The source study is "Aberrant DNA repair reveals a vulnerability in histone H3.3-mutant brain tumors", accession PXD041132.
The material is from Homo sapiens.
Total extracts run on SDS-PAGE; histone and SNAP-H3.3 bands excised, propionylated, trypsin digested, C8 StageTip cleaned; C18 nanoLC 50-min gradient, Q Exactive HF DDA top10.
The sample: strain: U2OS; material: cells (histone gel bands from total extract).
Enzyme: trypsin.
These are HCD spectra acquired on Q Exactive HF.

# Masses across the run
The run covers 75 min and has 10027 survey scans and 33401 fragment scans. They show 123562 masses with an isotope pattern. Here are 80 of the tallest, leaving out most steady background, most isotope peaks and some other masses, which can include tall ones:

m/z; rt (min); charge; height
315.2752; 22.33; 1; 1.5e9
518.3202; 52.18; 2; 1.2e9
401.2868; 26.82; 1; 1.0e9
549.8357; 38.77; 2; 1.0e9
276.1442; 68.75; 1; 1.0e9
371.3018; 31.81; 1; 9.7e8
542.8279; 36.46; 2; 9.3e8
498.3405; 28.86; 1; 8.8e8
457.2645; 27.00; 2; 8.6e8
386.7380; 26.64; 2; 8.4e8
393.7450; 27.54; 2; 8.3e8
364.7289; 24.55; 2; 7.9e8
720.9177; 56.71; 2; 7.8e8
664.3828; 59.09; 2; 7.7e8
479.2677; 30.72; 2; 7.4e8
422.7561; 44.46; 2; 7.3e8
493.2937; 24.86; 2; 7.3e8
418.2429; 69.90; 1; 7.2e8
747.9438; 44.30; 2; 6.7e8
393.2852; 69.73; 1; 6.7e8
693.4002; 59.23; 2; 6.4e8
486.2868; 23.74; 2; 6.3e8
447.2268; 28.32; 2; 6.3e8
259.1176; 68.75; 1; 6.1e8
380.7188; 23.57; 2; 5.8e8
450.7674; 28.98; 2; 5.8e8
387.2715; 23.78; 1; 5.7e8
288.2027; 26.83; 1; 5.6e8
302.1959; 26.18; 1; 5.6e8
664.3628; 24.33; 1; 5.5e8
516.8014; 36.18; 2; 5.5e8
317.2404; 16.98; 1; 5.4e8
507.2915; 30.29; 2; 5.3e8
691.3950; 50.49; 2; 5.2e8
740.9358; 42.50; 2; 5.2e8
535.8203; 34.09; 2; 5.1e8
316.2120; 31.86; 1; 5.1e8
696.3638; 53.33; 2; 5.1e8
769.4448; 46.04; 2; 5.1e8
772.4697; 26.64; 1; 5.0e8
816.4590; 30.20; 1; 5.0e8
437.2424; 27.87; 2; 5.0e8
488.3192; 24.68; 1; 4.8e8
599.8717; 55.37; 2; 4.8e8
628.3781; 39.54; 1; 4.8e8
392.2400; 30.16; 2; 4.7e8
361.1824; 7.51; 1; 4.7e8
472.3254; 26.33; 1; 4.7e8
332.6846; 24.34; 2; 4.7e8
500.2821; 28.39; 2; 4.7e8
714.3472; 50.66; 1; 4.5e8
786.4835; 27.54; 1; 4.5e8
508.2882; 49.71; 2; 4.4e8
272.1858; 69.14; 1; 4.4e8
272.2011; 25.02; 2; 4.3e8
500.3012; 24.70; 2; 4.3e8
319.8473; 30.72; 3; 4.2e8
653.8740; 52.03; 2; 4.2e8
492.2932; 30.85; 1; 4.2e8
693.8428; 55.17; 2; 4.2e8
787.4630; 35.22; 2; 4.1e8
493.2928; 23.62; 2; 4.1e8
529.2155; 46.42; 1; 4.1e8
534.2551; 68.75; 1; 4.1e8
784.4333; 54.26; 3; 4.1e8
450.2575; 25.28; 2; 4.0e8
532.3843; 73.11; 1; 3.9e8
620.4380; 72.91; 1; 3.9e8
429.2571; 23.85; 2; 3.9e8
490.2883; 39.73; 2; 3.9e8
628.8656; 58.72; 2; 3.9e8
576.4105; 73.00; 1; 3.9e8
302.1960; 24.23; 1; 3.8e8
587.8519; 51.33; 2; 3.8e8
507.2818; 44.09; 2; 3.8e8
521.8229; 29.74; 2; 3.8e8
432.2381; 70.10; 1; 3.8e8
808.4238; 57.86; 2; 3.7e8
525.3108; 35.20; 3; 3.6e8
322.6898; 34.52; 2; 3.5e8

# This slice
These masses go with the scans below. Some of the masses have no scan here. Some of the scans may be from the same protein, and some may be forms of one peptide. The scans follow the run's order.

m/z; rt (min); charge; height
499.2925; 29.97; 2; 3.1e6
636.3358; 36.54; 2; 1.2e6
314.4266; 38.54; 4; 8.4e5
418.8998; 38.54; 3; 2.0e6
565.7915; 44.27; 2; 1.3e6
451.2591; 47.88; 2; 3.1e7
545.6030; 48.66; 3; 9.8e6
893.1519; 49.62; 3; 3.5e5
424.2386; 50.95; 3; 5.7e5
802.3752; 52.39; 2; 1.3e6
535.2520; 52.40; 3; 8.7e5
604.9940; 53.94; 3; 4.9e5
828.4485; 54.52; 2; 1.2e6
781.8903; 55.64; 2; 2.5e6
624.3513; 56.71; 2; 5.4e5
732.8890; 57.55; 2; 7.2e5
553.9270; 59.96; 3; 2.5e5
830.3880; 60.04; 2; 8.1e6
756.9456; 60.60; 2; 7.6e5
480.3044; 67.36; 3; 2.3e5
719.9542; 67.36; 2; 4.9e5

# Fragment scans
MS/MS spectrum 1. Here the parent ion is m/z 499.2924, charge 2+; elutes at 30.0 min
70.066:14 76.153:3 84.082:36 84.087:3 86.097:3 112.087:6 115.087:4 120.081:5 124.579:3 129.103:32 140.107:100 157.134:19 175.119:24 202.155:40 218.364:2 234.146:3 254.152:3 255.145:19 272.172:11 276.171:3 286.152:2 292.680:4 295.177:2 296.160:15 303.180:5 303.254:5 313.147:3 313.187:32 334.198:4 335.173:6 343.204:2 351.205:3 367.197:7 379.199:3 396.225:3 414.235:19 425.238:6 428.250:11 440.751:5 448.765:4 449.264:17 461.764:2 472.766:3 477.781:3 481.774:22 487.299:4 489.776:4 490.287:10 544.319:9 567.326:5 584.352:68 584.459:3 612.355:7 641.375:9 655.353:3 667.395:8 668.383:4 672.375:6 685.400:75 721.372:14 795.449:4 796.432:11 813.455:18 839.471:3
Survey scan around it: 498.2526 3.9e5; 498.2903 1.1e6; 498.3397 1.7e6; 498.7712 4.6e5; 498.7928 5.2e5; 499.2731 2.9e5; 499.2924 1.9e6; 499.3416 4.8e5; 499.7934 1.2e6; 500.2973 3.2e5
Rank 1: K[Propionyl]QTPK[Propionyl]QR
Conf.: 0.90
From: Filamin-C (FLNC, Q14315) (or a close relative)
Fragment assignments: 175.119: y1 +R, 303.180: y2 +Q, 487.299: y3 +K[Propionyl], 584.352: y4 +P, 292.680: y4^2, 685.400: y5 +T, 343.204: y5^2, 813.455: y6 +Q, 313.187: b2 +K[Propionyl]Q, 414.235: b3 +T, 286.152: y2-NH3, 567.326: y4-NH3, 667.395: y5-H2O, 334.198: y5-H2O^2, 795.449: y6-H2O, 796.432: y6-NH3, 295.177: b2-H2O, 296.160: b2-NH3, 396.225: b3-H2O, 157.134: a1, 490.287: precursor-H2O^2, 70.066: immonium P, 112.087: immonium R-NH3

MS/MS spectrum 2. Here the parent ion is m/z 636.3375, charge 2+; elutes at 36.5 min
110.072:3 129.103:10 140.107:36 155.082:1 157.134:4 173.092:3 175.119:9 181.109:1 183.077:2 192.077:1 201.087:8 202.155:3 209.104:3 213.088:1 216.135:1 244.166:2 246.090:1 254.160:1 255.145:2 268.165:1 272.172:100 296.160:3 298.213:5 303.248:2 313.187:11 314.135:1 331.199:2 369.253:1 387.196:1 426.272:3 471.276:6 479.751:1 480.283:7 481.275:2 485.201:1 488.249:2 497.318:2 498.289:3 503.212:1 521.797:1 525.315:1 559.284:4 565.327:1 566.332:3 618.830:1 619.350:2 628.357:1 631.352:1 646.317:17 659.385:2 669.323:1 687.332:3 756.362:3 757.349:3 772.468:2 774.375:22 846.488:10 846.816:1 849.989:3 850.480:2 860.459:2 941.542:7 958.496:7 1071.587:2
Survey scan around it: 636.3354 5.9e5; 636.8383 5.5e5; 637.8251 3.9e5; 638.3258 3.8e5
Rank 1: EALK[Propionyl]QSATDPR
Conf.: 0.90
From: DNA replication licensing factor MCM4 (MCM4, P33991)
Fragment assignments: 175.119: y1 +R, 272.172: y2 +P, 387.196: y3 +D, 488.249: y4 +T, 559.284: y5 +A, 646.317: y6 +S, 774.375: y7 +Q, 958.496: y8 +K[Propionyl], 479.751: y8^2, 1071.587: y9 +L, 201.087: b2 +EA, 498.289: b4 +LK[Propionyl], 254.160: y2-H2O, 255.145: y2-NH3, 756.362: y7-H2O, 757.349: y7-NH3, 183.077: b2-H2O, 296.160: b3-H2O, 480.283: b4-H2O, 173.092: a2, 213.088: int. DP, 298.213: int. LK[Propionyl], 313.187: int. K[Propionyl]Q, 314.135: int. TDP, 369.253: int. ALK[Propionyl], 426.272: int. LK[Propionyl]Q

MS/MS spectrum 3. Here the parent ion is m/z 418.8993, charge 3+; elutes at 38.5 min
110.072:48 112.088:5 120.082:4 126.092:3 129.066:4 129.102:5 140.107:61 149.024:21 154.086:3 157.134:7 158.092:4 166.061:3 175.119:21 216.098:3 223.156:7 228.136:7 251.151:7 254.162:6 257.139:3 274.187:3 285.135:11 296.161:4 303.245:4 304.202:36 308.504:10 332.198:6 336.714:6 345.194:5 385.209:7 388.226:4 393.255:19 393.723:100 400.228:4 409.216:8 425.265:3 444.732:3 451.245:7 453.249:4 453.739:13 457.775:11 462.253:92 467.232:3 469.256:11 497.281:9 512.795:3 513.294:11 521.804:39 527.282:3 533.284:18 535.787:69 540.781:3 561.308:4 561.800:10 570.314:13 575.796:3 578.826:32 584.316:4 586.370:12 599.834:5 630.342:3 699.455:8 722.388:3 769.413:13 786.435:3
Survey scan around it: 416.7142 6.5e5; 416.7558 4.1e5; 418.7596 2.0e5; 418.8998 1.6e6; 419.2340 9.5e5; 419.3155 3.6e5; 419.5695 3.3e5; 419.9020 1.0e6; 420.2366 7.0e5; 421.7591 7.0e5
Rank 1: K[Propionyl]FHPRPNFR
Conf.: 0.90
From: Filamin-C (FLNC, Q14315)
Fragment assignments: 175.119: y1 +R, 533.284: y4 +PNF, 345.194: y5^2 +R, 786.435: y6 +P, 393.723: y6^2, 462.253: y7^2 +H, 308.504: y7^3, 535.787: y8^2 +F, 332.198: b2 +K[Propionyl]F, 469.256: b3 +H, 158.092: y1-NH3, 769.413: y6-NH3, 385.209: y6-NH3^2, 453.739: y7-NH3^2, 451.245: b3-H2O, 157.134: a1, 304.202: a2, 254.162: int. PR, 257.139: int. FH-CO, 285.135: int. FH, 110.072: immonium H, 112.088: immonium R-NH3, 120.082: immonium F

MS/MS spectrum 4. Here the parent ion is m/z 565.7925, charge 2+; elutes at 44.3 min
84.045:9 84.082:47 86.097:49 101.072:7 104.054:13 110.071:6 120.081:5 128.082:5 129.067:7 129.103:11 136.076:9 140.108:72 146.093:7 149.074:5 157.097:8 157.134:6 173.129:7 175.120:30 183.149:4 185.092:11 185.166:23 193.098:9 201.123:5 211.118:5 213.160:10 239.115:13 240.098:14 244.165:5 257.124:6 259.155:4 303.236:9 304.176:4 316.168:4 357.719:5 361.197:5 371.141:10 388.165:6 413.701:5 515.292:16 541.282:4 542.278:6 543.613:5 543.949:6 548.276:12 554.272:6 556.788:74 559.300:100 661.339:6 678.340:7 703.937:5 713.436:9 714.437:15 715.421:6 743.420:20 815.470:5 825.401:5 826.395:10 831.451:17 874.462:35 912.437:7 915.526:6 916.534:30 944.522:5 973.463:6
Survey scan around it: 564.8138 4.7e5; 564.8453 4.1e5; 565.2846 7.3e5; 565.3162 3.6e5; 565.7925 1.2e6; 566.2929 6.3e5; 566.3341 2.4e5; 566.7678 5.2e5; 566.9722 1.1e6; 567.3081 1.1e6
Rank 1: QQMK[Propionyl]PTWR
Conf.: 0.90
From: Xaa-Arg dipeptidase (PM20D2, Q8IYS1)
Fragment assignments: 175.120: y1 +R, 361.197: y2 +W, 559.300: y4 +PT, 743.420: y5 +K[Propionyl], 874.462: y6 +M, 257.124: b2 +QQ, 388.165: b3 +M, 541.282: y4-H2O, 542.278: y4-NH3, 239.115: b2-H2O, 240.098: b2-NH3, 371.141: b3-NH3, 554.272: b4-H2O, 101.072: a1, 556.788: precursor-H2O^2, 84.045: immonium Q-NH3, 104.054: immonium M

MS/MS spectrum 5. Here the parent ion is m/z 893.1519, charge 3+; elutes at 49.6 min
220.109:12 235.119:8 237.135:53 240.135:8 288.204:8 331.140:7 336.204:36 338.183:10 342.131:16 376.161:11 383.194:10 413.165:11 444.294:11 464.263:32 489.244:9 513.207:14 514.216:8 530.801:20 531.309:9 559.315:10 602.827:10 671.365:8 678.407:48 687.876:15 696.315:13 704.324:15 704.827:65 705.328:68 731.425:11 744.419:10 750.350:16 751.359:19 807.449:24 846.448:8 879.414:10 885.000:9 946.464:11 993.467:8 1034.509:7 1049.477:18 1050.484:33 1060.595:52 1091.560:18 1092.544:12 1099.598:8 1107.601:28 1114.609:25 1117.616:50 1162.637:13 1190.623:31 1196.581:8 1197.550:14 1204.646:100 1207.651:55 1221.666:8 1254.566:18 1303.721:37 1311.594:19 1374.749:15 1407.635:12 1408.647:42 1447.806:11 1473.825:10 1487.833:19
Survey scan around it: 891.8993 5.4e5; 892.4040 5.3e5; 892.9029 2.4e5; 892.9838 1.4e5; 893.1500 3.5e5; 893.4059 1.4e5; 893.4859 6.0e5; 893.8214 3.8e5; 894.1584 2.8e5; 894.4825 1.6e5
Rank 1: VHVQPAVDTSGVK[Propionyl]VSGPGVEPHGVLR
Conf.: 0.90
From: Filamin-C (FLNC, Q14315)
Fragment assignments: 288.204: y2 +LR, 444.294: y4 +GV, 678.407: y6 +PH, 807.449: y7 +E, 1060.595: y10 +PGV, 530.801: y10^2, 1117.616: y11 +G, 559.315: y11^2, 1204.646: y12 +S, 602.827: y12^2, 1303.721: y13 +V, 1487.833: y14 +K[Propionyl], 744.419: y14^2, 1107.601: y22^2, 237.135: b2 +VH, 336.204: b3 +V, 464.263: b4 +Q, 731.425: b7 +PAV, 846.448: b8 +D, 1091.560: b11 +TSG, 1190.623: b12 +V, 1374.749: b13 +K[Propionyl], 687.876: b13^2, 1473.825: b14 +V, 1099.598: y11-H2O, 1162.637: y23-H2O^2, 235.119: int. PH, 383.194: int. PAVD

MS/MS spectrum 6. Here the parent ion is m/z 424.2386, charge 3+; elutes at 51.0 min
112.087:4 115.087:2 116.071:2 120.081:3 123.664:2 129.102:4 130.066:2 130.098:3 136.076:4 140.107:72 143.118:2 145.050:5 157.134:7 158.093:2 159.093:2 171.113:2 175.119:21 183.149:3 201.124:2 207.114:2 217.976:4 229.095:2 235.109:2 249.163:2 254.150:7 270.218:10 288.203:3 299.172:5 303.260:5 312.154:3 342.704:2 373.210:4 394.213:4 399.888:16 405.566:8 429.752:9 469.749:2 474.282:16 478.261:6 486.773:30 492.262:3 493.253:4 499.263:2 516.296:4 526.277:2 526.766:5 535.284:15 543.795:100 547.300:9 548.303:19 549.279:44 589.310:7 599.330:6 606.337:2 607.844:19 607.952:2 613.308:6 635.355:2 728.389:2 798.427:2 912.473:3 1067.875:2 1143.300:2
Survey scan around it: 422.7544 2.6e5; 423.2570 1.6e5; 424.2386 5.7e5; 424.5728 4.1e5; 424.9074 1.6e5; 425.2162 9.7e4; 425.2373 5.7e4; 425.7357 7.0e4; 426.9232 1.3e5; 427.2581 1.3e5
Rank 1: K[Propionyl]NNLRDWLR
Conf.: 0.90
From: Large ribosomal subunit protein eL22 (RPL22, P35268) (or a close relative)
Fragment assignments: 175.119: y1 +R, 288.203: y2 +L, 474.282: y3 +W, 589.310: y4 +D, 373.210: y5^2 +R, 429.752: y6^2 +L, 486.773: y7^2 +N, 543.795: y8^2 +N, 299.172: b2 +K[Propionyl]N, 207.114: b3^2 +N, 492.262: b7^2, 158.093: y1-NH3, 728.389: y5-NH3, 478.261: y7-NH3^2, 535.284: y8-NH3^2, 157.134: a1, 229.095: int. NN, 499.263: int. NLRD, 112.087: immonium R-NH3, 159.093: immonium W

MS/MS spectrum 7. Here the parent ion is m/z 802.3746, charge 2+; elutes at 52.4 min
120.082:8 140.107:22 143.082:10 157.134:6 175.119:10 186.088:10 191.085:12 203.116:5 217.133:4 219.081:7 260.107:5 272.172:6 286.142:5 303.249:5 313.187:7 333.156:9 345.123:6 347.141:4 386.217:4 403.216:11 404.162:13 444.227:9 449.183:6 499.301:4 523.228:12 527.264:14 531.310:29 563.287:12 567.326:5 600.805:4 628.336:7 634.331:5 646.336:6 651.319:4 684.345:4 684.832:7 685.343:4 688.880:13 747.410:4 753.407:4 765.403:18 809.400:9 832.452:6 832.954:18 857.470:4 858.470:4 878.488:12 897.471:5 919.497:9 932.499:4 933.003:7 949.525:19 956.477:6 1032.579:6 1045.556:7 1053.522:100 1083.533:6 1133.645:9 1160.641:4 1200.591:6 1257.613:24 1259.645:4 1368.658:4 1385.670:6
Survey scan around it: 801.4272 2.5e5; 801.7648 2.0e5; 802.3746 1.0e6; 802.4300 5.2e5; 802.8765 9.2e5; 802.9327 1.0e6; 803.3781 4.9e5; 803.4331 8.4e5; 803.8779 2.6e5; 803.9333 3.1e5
Rank 1: SMQGFPFYDKPMR
Conf.: 0.99
From: U1 small nuclear ribonucleoprotein A (SNRPA, P09012)
Fragment assignments: 175.119: y1 +R, 403.216: y3 +PM, 531.310: y4 +K, 646.336: y5 +D, 809.400: y6 +Y, 956.477: y7 +F, 1053.522: y8 +P, 527.264: y8^2, 1200.591: y9 +F, 600.805: y9^2, 1257.613: y10 +G, 1385.670: y11 +Q, 219.081: b2 +SM, 347.141: b3 +Q, 404.162: b4 +G, 684.832: y11-NH3^2, 191.085: a2, 186.088: int. QG, 260.107: int. MQ, 333.156: int. QGF, 651.319: int. PFYDK, 120.082: immonium F

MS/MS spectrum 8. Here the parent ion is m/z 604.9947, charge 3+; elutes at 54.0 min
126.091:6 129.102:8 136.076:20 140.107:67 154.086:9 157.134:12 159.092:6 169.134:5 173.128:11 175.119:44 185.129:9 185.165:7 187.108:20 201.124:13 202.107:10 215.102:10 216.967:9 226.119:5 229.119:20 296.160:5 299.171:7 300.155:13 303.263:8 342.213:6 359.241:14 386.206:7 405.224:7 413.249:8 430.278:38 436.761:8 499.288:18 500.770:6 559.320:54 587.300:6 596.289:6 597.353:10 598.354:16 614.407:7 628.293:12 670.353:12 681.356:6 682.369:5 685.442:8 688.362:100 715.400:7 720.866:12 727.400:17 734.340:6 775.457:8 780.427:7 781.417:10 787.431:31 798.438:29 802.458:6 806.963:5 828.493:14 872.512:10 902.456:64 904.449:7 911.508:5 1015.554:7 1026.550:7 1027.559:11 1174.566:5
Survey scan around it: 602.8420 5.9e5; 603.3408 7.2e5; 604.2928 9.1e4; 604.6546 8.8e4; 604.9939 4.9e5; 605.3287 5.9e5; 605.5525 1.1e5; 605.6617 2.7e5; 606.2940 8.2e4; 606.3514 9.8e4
Rank 1: LSNK[Propionyl]VEAIDVEEAK[Propionyl]R
Conf.: 0.85
From: DNA replication licensing factor MCM4 (MCM4, P33991)
Fragment assignments: 175.119: y1 +R, 359.241: y2 +K[Propionyl], 430.278: y3 +A, 559.320: y4 +E, 688.362: y5 +E, 787.431: y6 +V, 902.456: y7 +D, 1015.554: y8 +I, 201.124: b2 +LS, 499.288: b4 +NK[Propionyl], 598.354: b5 +V, 727.400: b6 +E, 798.438: b7 +A, 1026.550: b9 +ID, 342.213: y2-NH3, 413.249: y3-NH3, 670.353: y5-H2O, 780.427: b7-H2O, 781.417: b7-NH3, 173.128: a2, 157.134: int. AI-CO, 185.129: int. AI, 187.108: int. DV-CO, 215.102: int. DV, 229.119: int. VE, 299.171: int. NK[Propionyl], 300.155: int. VEA, 386.206: int. SNK[Propionyl]

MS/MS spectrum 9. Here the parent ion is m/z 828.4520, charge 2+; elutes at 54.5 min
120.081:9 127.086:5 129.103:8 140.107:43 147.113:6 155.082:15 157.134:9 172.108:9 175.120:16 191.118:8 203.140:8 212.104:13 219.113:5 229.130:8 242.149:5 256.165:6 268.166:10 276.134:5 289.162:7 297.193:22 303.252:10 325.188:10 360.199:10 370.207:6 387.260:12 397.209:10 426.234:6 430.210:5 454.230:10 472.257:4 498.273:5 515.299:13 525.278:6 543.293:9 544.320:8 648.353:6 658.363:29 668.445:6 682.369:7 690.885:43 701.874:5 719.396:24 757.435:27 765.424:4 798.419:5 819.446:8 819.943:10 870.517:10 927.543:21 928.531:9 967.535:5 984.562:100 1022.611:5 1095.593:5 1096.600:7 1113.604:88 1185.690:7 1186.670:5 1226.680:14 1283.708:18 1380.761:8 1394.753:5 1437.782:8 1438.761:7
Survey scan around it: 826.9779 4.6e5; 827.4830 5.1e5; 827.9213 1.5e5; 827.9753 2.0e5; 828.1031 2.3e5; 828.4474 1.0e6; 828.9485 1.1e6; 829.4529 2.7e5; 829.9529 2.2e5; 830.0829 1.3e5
Rank 1: AFGPGLEGGLVNK[Propionyl]ANR
Conf.: 0.90
From: Filamin-C (FLNC, Q14315)
Fragment assignments: 175.120: y1 +R, 289.162: y2 +N, 360.199: y3 +A, 544.320: y4 +K[Propionyl], 658.363: y5 +N, 757.435: y6 +V, 870.517: y7 +L, 927.543: y8 +G, 984.562: y9 +G, 1113.604: y10 +E, 1226.680: y11 +L, 1283.708: y12 +G, 1380.761: y13 +P, 690.885: y13^2, 1437.782: y14 +G, 719.396: y14^2, 219.113: b2 +AF, 276.134: b3 +G, 430.210: b5 +PG, 543.293: b6 +L, 967.535: y9-NH3, 1095.593: y10-H2O, 682.369: y13-NH3^2, 525.278: b6-H2O, 191.118: a2, 515.299: a6, 819.446: precursor-H2O^2, 127.086: int. GP-CO, 155.082: int. GP, 212.104: int. GPG, 256.165: int. K[Propionyl]A, 268.166: int. PGL, 325.188: int. GPGL, 370.207: int. NK[Propionyl]A, 397.209: int. PGLE, 454.230: int. PGLEG, 120.081: immonium F, 819.943: precursor-H2O^2 iso1

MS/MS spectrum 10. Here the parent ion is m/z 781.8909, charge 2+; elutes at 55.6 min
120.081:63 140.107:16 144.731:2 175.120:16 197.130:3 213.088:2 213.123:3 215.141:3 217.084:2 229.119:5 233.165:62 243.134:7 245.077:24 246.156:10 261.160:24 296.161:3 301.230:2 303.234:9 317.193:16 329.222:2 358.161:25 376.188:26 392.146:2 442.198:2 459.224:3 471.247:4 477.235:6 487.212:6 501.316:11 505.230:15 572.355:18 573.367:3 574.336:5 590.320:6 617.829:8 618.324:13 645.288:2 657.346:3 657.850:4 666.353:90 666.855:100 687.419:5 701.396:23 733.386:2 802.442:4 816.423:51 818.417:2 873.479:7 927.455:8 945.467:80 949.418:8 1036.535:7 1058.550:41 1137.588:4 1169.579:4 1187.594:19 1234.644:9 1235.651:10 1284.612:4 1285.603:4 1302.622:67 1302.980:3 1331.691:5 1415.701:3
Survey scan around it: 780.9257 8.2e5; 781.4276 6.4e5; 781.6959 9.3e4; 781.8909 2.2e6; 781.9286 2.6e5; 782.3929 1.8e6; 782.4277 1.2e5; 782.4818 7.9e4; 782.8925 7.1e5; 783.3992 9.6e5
Rank 1: FLDELEDEAK[Propionyl]AAR
Conf.: 0.90
From: Cytochrome c oxidase assembly factor 3 homolog, mitochondrial (COA3, Q9Y2R0)
Fragment assignments: 175.120: y1 +R, 246.156: y2 +A, 317.193: y3 +A, 501.316: y4 +K[Propionyl], 572.355: y5 +A, 701.396: y6 +E, 816.423: y7 +D, 945.467: y8 +E, 1058.550: y9 +L, 1187.594: y10 +E, 1302.622: y11 +D, 1415.701: y12 +L, 261.160: b2 +FL, 376.188: b3 +D, 505.230: b4 +E, 927.455: y8-H2O, 1169.579: y10-H2O, 1284.612: y11-H2O, 1285.603: y11-NH3, 233.165: a2, 477.235: a4, 215.141: int. EL-CO, 217.084: int. DE-CO, 229.119: int. LD, 243.134: int. EL, 245.077: int. DE, 358.161: int. LDE, 471.247: int. LDEL, 120.081: immonium F

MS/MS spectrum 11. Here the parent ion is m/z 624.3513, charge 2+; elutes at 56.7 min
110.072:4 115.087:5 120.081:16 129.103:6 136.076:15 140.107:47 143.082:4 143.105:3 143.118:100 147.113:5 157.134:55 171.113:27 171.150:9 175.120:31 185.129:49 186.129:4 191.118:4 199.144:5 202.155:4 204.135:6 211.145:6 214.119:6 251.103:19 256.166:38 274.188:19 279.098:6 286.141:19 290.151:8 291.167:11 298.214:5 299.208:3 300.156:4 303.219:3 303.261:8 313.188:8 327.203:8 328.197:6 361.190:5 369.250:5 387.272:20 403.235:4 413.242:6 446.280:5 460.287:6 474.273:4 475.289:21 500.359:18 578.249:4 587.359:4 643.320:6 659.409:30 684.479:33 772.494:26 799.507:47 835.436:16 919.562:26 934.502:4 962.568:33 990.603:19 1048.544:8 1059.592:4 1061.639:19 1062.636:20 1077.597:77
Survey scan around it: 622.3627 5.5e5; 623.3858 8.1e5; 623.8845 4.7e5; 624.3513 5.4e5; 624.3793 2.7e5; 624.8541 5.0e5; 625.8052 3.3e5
Rank 1: GIDYDK[Propionyl]LIVR
Conf.: 0.90
From: Tryptophan--tRNA ligase, cytoplasmic (WARS1, P23381)
Fragment assignments: 175.120: y1 +R, 274.188: y2 +V, 387.272: y3 +I, 500.359: y4 +L, 684.479: y5 +K[Propionyl], 799.507: y6 +D, 962.568: y7 +Y, 1077.597: y8 +D, 171.113: b2 +GI, 286.141: b3 +D, 1059.592: y8-H2O, 143.118: a2, 251.103: int. DY-CO, 279.098: int. DY, 298.214: int. K[Propionyl]L, 300.156: int. DK[Propionyl], 413.242: int. DK[Propionyl]L, 578.249: int. DYDK[Propionyl], 136.076: immonium Y

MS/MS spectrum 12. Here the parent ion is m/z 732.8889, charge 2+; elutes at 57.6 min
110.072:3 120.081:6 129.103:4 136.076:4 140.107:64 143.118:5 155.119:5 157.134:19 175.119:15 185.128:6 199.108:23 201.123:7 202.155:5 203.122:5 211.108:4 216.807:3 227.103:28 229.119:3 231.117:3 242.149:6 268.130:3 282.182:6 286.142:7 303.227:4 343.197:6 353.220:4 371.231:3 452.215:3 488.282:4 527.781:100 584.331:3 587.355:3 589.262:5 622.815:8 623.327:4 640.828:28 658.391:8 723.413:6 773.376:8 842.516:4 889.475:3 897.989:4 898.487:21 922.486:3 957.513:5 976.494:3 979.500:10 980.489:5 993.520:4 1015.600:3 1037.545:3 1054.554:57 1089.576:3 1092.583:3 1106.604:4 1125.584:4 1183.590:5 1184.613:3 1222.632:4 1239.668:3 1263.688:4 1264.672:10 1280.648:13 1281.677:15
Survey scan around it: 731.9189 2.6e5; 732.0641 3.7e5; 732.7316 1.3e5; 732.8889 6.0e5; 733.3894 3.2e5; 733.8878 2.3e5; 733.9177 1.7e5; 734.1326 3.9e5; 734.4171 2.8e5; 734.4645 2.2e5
Rank 1: unidentified

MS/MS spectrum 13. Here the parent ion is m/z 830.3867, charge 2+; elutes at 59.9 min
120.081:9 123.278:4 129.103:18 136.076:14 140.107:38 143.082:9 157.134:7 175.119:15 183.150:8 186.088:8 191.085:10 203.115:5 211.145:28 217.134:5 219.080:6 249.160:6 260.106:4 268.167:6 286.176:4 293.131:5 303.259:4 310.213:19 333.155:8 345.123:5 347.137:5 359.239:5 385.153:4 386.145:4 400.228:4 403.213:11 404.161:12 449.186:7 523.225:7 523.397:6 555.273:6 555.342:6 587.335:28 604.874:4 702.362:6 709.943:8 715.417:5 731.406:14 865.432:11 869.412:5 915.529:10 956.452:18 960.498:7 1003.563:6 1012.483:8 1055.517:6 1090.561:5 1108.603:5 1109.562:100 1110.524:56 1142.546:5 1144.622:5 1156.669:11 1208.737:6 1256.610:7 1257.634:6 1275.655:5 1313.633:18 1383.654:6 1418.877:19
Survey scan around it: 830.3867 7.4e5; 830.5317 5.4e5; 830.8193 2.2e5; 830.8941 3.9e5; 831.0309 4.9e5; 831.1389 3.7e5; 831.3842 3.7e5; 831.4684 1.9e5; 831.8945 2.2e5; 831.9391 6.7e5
Against scan 7, the neutral mass is about 56.02 Da heavier. The peaks in common include that scan's b2, b3, b4, y1 and y3. Moved by the same mass: that scan's y4 to 587.335, y5 to 702.362, y6 to 865.432, y7 to 1012.483, y8 to 1109.562.
Rank 1: SMQGFPFYDK[Propionyl]PMR
Conf.: 0.90
From: U1 small nuclear ribonucleoprotein A (SNRPA, P09012)
Fragment assignments: 175.119: y1 +R, 403.213: y3 +PM, 587.335: y4 +K[Propionyl], 702.362: y5 +D, 865.432: y6 +Y, 1012.483: y7 +F, 1109.562: y8 +P, 555.273: y8^2, 1256.610: y9 +F, 1313.633: y10 +G, 219.080: b2 +SM, 347.137: b3 +Q, 404.161: b4 +G, 386.145: b4-H2O, 191.085: a2, 333.155: int. QGF, 120.081: immonium F, 136.076: immonium Y

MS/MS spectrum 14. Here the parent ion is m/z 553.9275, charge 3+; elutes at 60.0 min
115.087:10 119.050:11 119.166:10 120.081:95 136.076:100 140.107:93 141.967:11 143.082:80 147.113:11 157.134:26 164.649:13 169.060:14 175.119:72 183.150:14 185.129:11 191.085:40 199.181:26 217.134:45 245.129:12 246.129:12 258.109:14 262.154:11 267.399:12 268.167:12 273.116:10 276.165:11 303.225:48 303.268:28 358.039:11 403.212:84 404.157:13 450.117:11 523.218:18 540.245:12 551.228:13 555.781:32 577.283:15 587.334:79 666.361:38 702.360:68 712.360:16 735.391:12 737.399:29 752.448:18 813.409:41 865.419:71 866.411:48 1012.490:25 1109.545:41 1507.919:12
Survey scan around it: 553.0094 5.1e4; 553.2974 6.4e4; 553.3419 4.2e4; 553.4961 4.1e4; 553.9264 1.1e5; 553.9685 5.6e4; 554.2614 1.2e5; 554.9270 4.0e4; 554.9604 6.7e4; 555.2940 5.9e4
The same neutral mass as scan 13, in a different charge state and at about the same time. The peaks in common include that scan's b4, y1, y3, y4, y5, y6, y7 and y8.
Rank 1: SMQGFPFYDK[Propionyl]PMR
Conf.: 0.90
From: U1 small nuclear ribonucleoprotein A (SNRPA, P09012)
Fragment assignments: 175.119: y1 +R, 403.212: y3 +PM, 587.334: y4 +K[Propionyl], 702.360: y5 +D, 865.419: y6 +Y, 1012.490: y7 +F, 1109.545: y8 +P, 404.157: b4, 551.228: b5 +F, 191.085: a2, 217.134: int. FP-CO, 245.129: int. FP, 523.218: int. PFYD, 120.081: immonium F, 136.076: immonium Y

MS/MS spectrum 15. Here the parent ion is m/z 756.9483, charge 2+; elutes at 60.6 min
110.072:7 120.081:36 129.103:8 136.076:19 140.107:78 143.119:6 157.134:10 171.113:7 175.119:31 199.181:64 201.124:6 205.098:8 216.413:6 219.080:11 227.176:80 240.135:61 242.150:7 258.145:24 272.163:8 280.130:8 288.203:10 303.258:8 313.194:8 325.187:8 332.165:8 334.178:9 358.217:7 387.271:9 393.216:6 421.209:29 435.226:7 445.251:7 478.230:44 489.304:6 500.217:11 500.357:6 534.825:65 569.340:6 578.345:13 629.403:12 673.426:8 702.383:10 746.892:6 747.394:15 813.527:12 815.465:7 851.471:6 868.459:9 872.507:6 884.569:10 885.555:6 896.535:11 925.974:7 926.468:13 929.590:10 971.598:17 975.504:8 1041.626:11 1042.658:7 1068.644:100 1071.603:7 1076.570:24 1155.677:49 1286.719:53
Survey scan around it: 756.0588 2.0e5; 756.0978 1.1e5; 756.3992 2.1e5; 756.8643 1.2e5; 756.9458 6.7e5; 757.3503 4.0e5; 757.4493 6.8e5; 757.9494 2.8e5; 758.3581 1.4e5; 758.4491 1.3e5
Rank 1: ILMSPSAK[Propionyl]ELVLR
Conf.: 0.90
From: Inositol polyphosphate-5-phosphatase A (INPP5A, Q14642)
Fragment assignments: 175.119: y1 +R, 288.203: y2 +L, 387.271: y3 +V, 500.357: y4 +L, 629.403: y5 +E, 813.527: y6 +K[Propionyl], 884.569: y7 +A, 971.598: y8 +S, 1068.644: y9 +P, 534.825: y9^2, 1155.677: y10 +S, 578.345: y10^2, 1286.719: y11 +M, 227.176: b2 +IL, 358.217: b3 +M, 445.251: b4 +S, 569.340: y10-H2O^2, 199.181: a2, 219.080: int. MS, 332.165: int. LMS

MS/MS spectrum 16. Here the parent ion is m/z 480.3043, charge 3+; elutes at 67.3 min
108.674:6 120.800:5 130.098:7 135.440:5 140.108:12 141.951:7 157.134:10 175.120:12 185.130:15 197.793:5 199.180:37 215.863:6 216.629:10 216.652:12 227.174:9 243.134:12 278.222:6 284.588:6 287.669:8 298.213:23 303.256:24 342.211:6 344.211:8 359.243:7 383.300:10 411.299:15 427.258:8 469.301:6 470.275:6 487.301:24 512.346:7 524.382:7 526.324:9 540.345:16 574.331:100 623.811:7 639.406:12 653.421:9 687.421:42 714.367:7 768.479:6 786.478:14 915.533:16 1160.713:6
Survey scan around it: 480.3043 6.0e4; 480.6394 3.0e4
Rank 1: LIALLEVLSQK[Propionyl]R
Conf.: 0.90
From: Filamin-C (FLNC, Q14315) (or a close relative)
Fragment assignments: 175.120: y1 +R, 359.243: y2 +K[Propionyl], 487.301: y3 +Q, 574.331: y4 +S, 287.669: y4^2, 687.421: y5 +L, 344.211: y5^2, 786.478: y6 +V, 915.533: y7 +E, 227.174: b2 +LI, 298.213: b3 +A, 411.299: b4 +L, 524.382: b5 +L, 653.421: b6 +E, 342.211: y2-NH3, 470.275: y3-NH3, 768.479: y6-H2O, 199.180: a2, 383.300: a4, 157.134: int. IA-CO, 185.130: int. IA, 243.134: int. LE, 427.258: int. ALLE

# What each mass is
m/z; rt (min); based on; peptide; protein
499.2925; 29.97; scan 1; K[Propionyl]QTPK[Propionyl]QR; FLNC (or a close relative)
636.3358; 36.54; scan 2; EALK[Propionyl]QSATDPR; MCM4
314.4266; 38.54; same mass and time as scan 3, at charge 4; K[Propionyl]FHPRPNFR; FLNC
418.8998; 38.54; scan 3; K[Propionyl]FHPRPNFR; FLNC
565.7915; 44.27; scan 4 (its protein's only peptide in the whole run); QQMK[Propionyl]PTWR; PM20D2 (rests on one peptide)
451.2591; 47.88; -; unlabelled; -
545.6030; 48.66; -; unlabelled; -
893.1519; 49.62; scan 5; VHVQPAVDTSGVK[Propionyl]VSGPGVEPHGVLR; FLNC
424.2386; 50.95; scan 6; K[Propionyl]NNLRDWLR; RPL22 (or a close relative)
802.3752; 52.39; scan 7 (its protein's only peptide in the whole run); SMQGFPFYDKPMR; SNRPA (rests on one peptide)
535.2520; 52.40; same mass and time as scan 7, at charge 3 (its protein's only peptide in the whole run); SMQGFPFYDKPMR; SNRPA (rests on one peptide)
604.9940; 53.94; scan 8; LSNK[Propionyl]VEAIDVEEAK[Propionyl]R; MCM4
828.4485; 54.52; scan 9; AFGPGLEGGLVNK[Propionyl]ANR; FLNC
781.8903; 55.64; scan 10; FLDELEDEAK[Propionyl]AAR; COA3
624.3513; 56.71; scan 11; GIDYDK[Propionyl]LIVR; WARS1
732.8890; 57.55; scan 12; unlabelled; -
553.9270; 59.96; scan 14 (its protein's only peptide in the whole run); SMQGFPFYDK[Propionyl]PMR; SNRPA (rests on one peptide)
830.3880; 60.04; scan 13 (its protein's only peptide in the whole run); SMQGFPFYDK[Propionyl]PMR; SNRPA (rests on one peptide)
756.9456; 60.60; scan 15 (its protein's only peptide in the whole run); ILMSPSAK[Propionyl]ELVLR; INPP5A (rests on one peptide)
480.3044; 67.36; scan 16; LIALLEVLSQK[Propionyl]R; FLNC (or a close relative)
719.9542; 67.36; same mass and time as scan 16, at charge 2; LIALLEVLSQK[Propionyl]R; FLNC (or a close relative)

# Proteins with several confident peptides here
- Scans 1, 3, 5, 9 and 16: 5 peptides of Filamin-C (FLNC, Q14315). These scans cover residues 70-81, 85-93, 158-164, 1242-1267 and 1355-1370 of its 2725 residues. 2 of the peptides could also come from a close relative.
- Scans 2 and 8: 2 peptides of DNA replication licensing factor MCM4 (MCM4, P33991). These scans cover residues 749-763 and 767-777 of its 863 residues.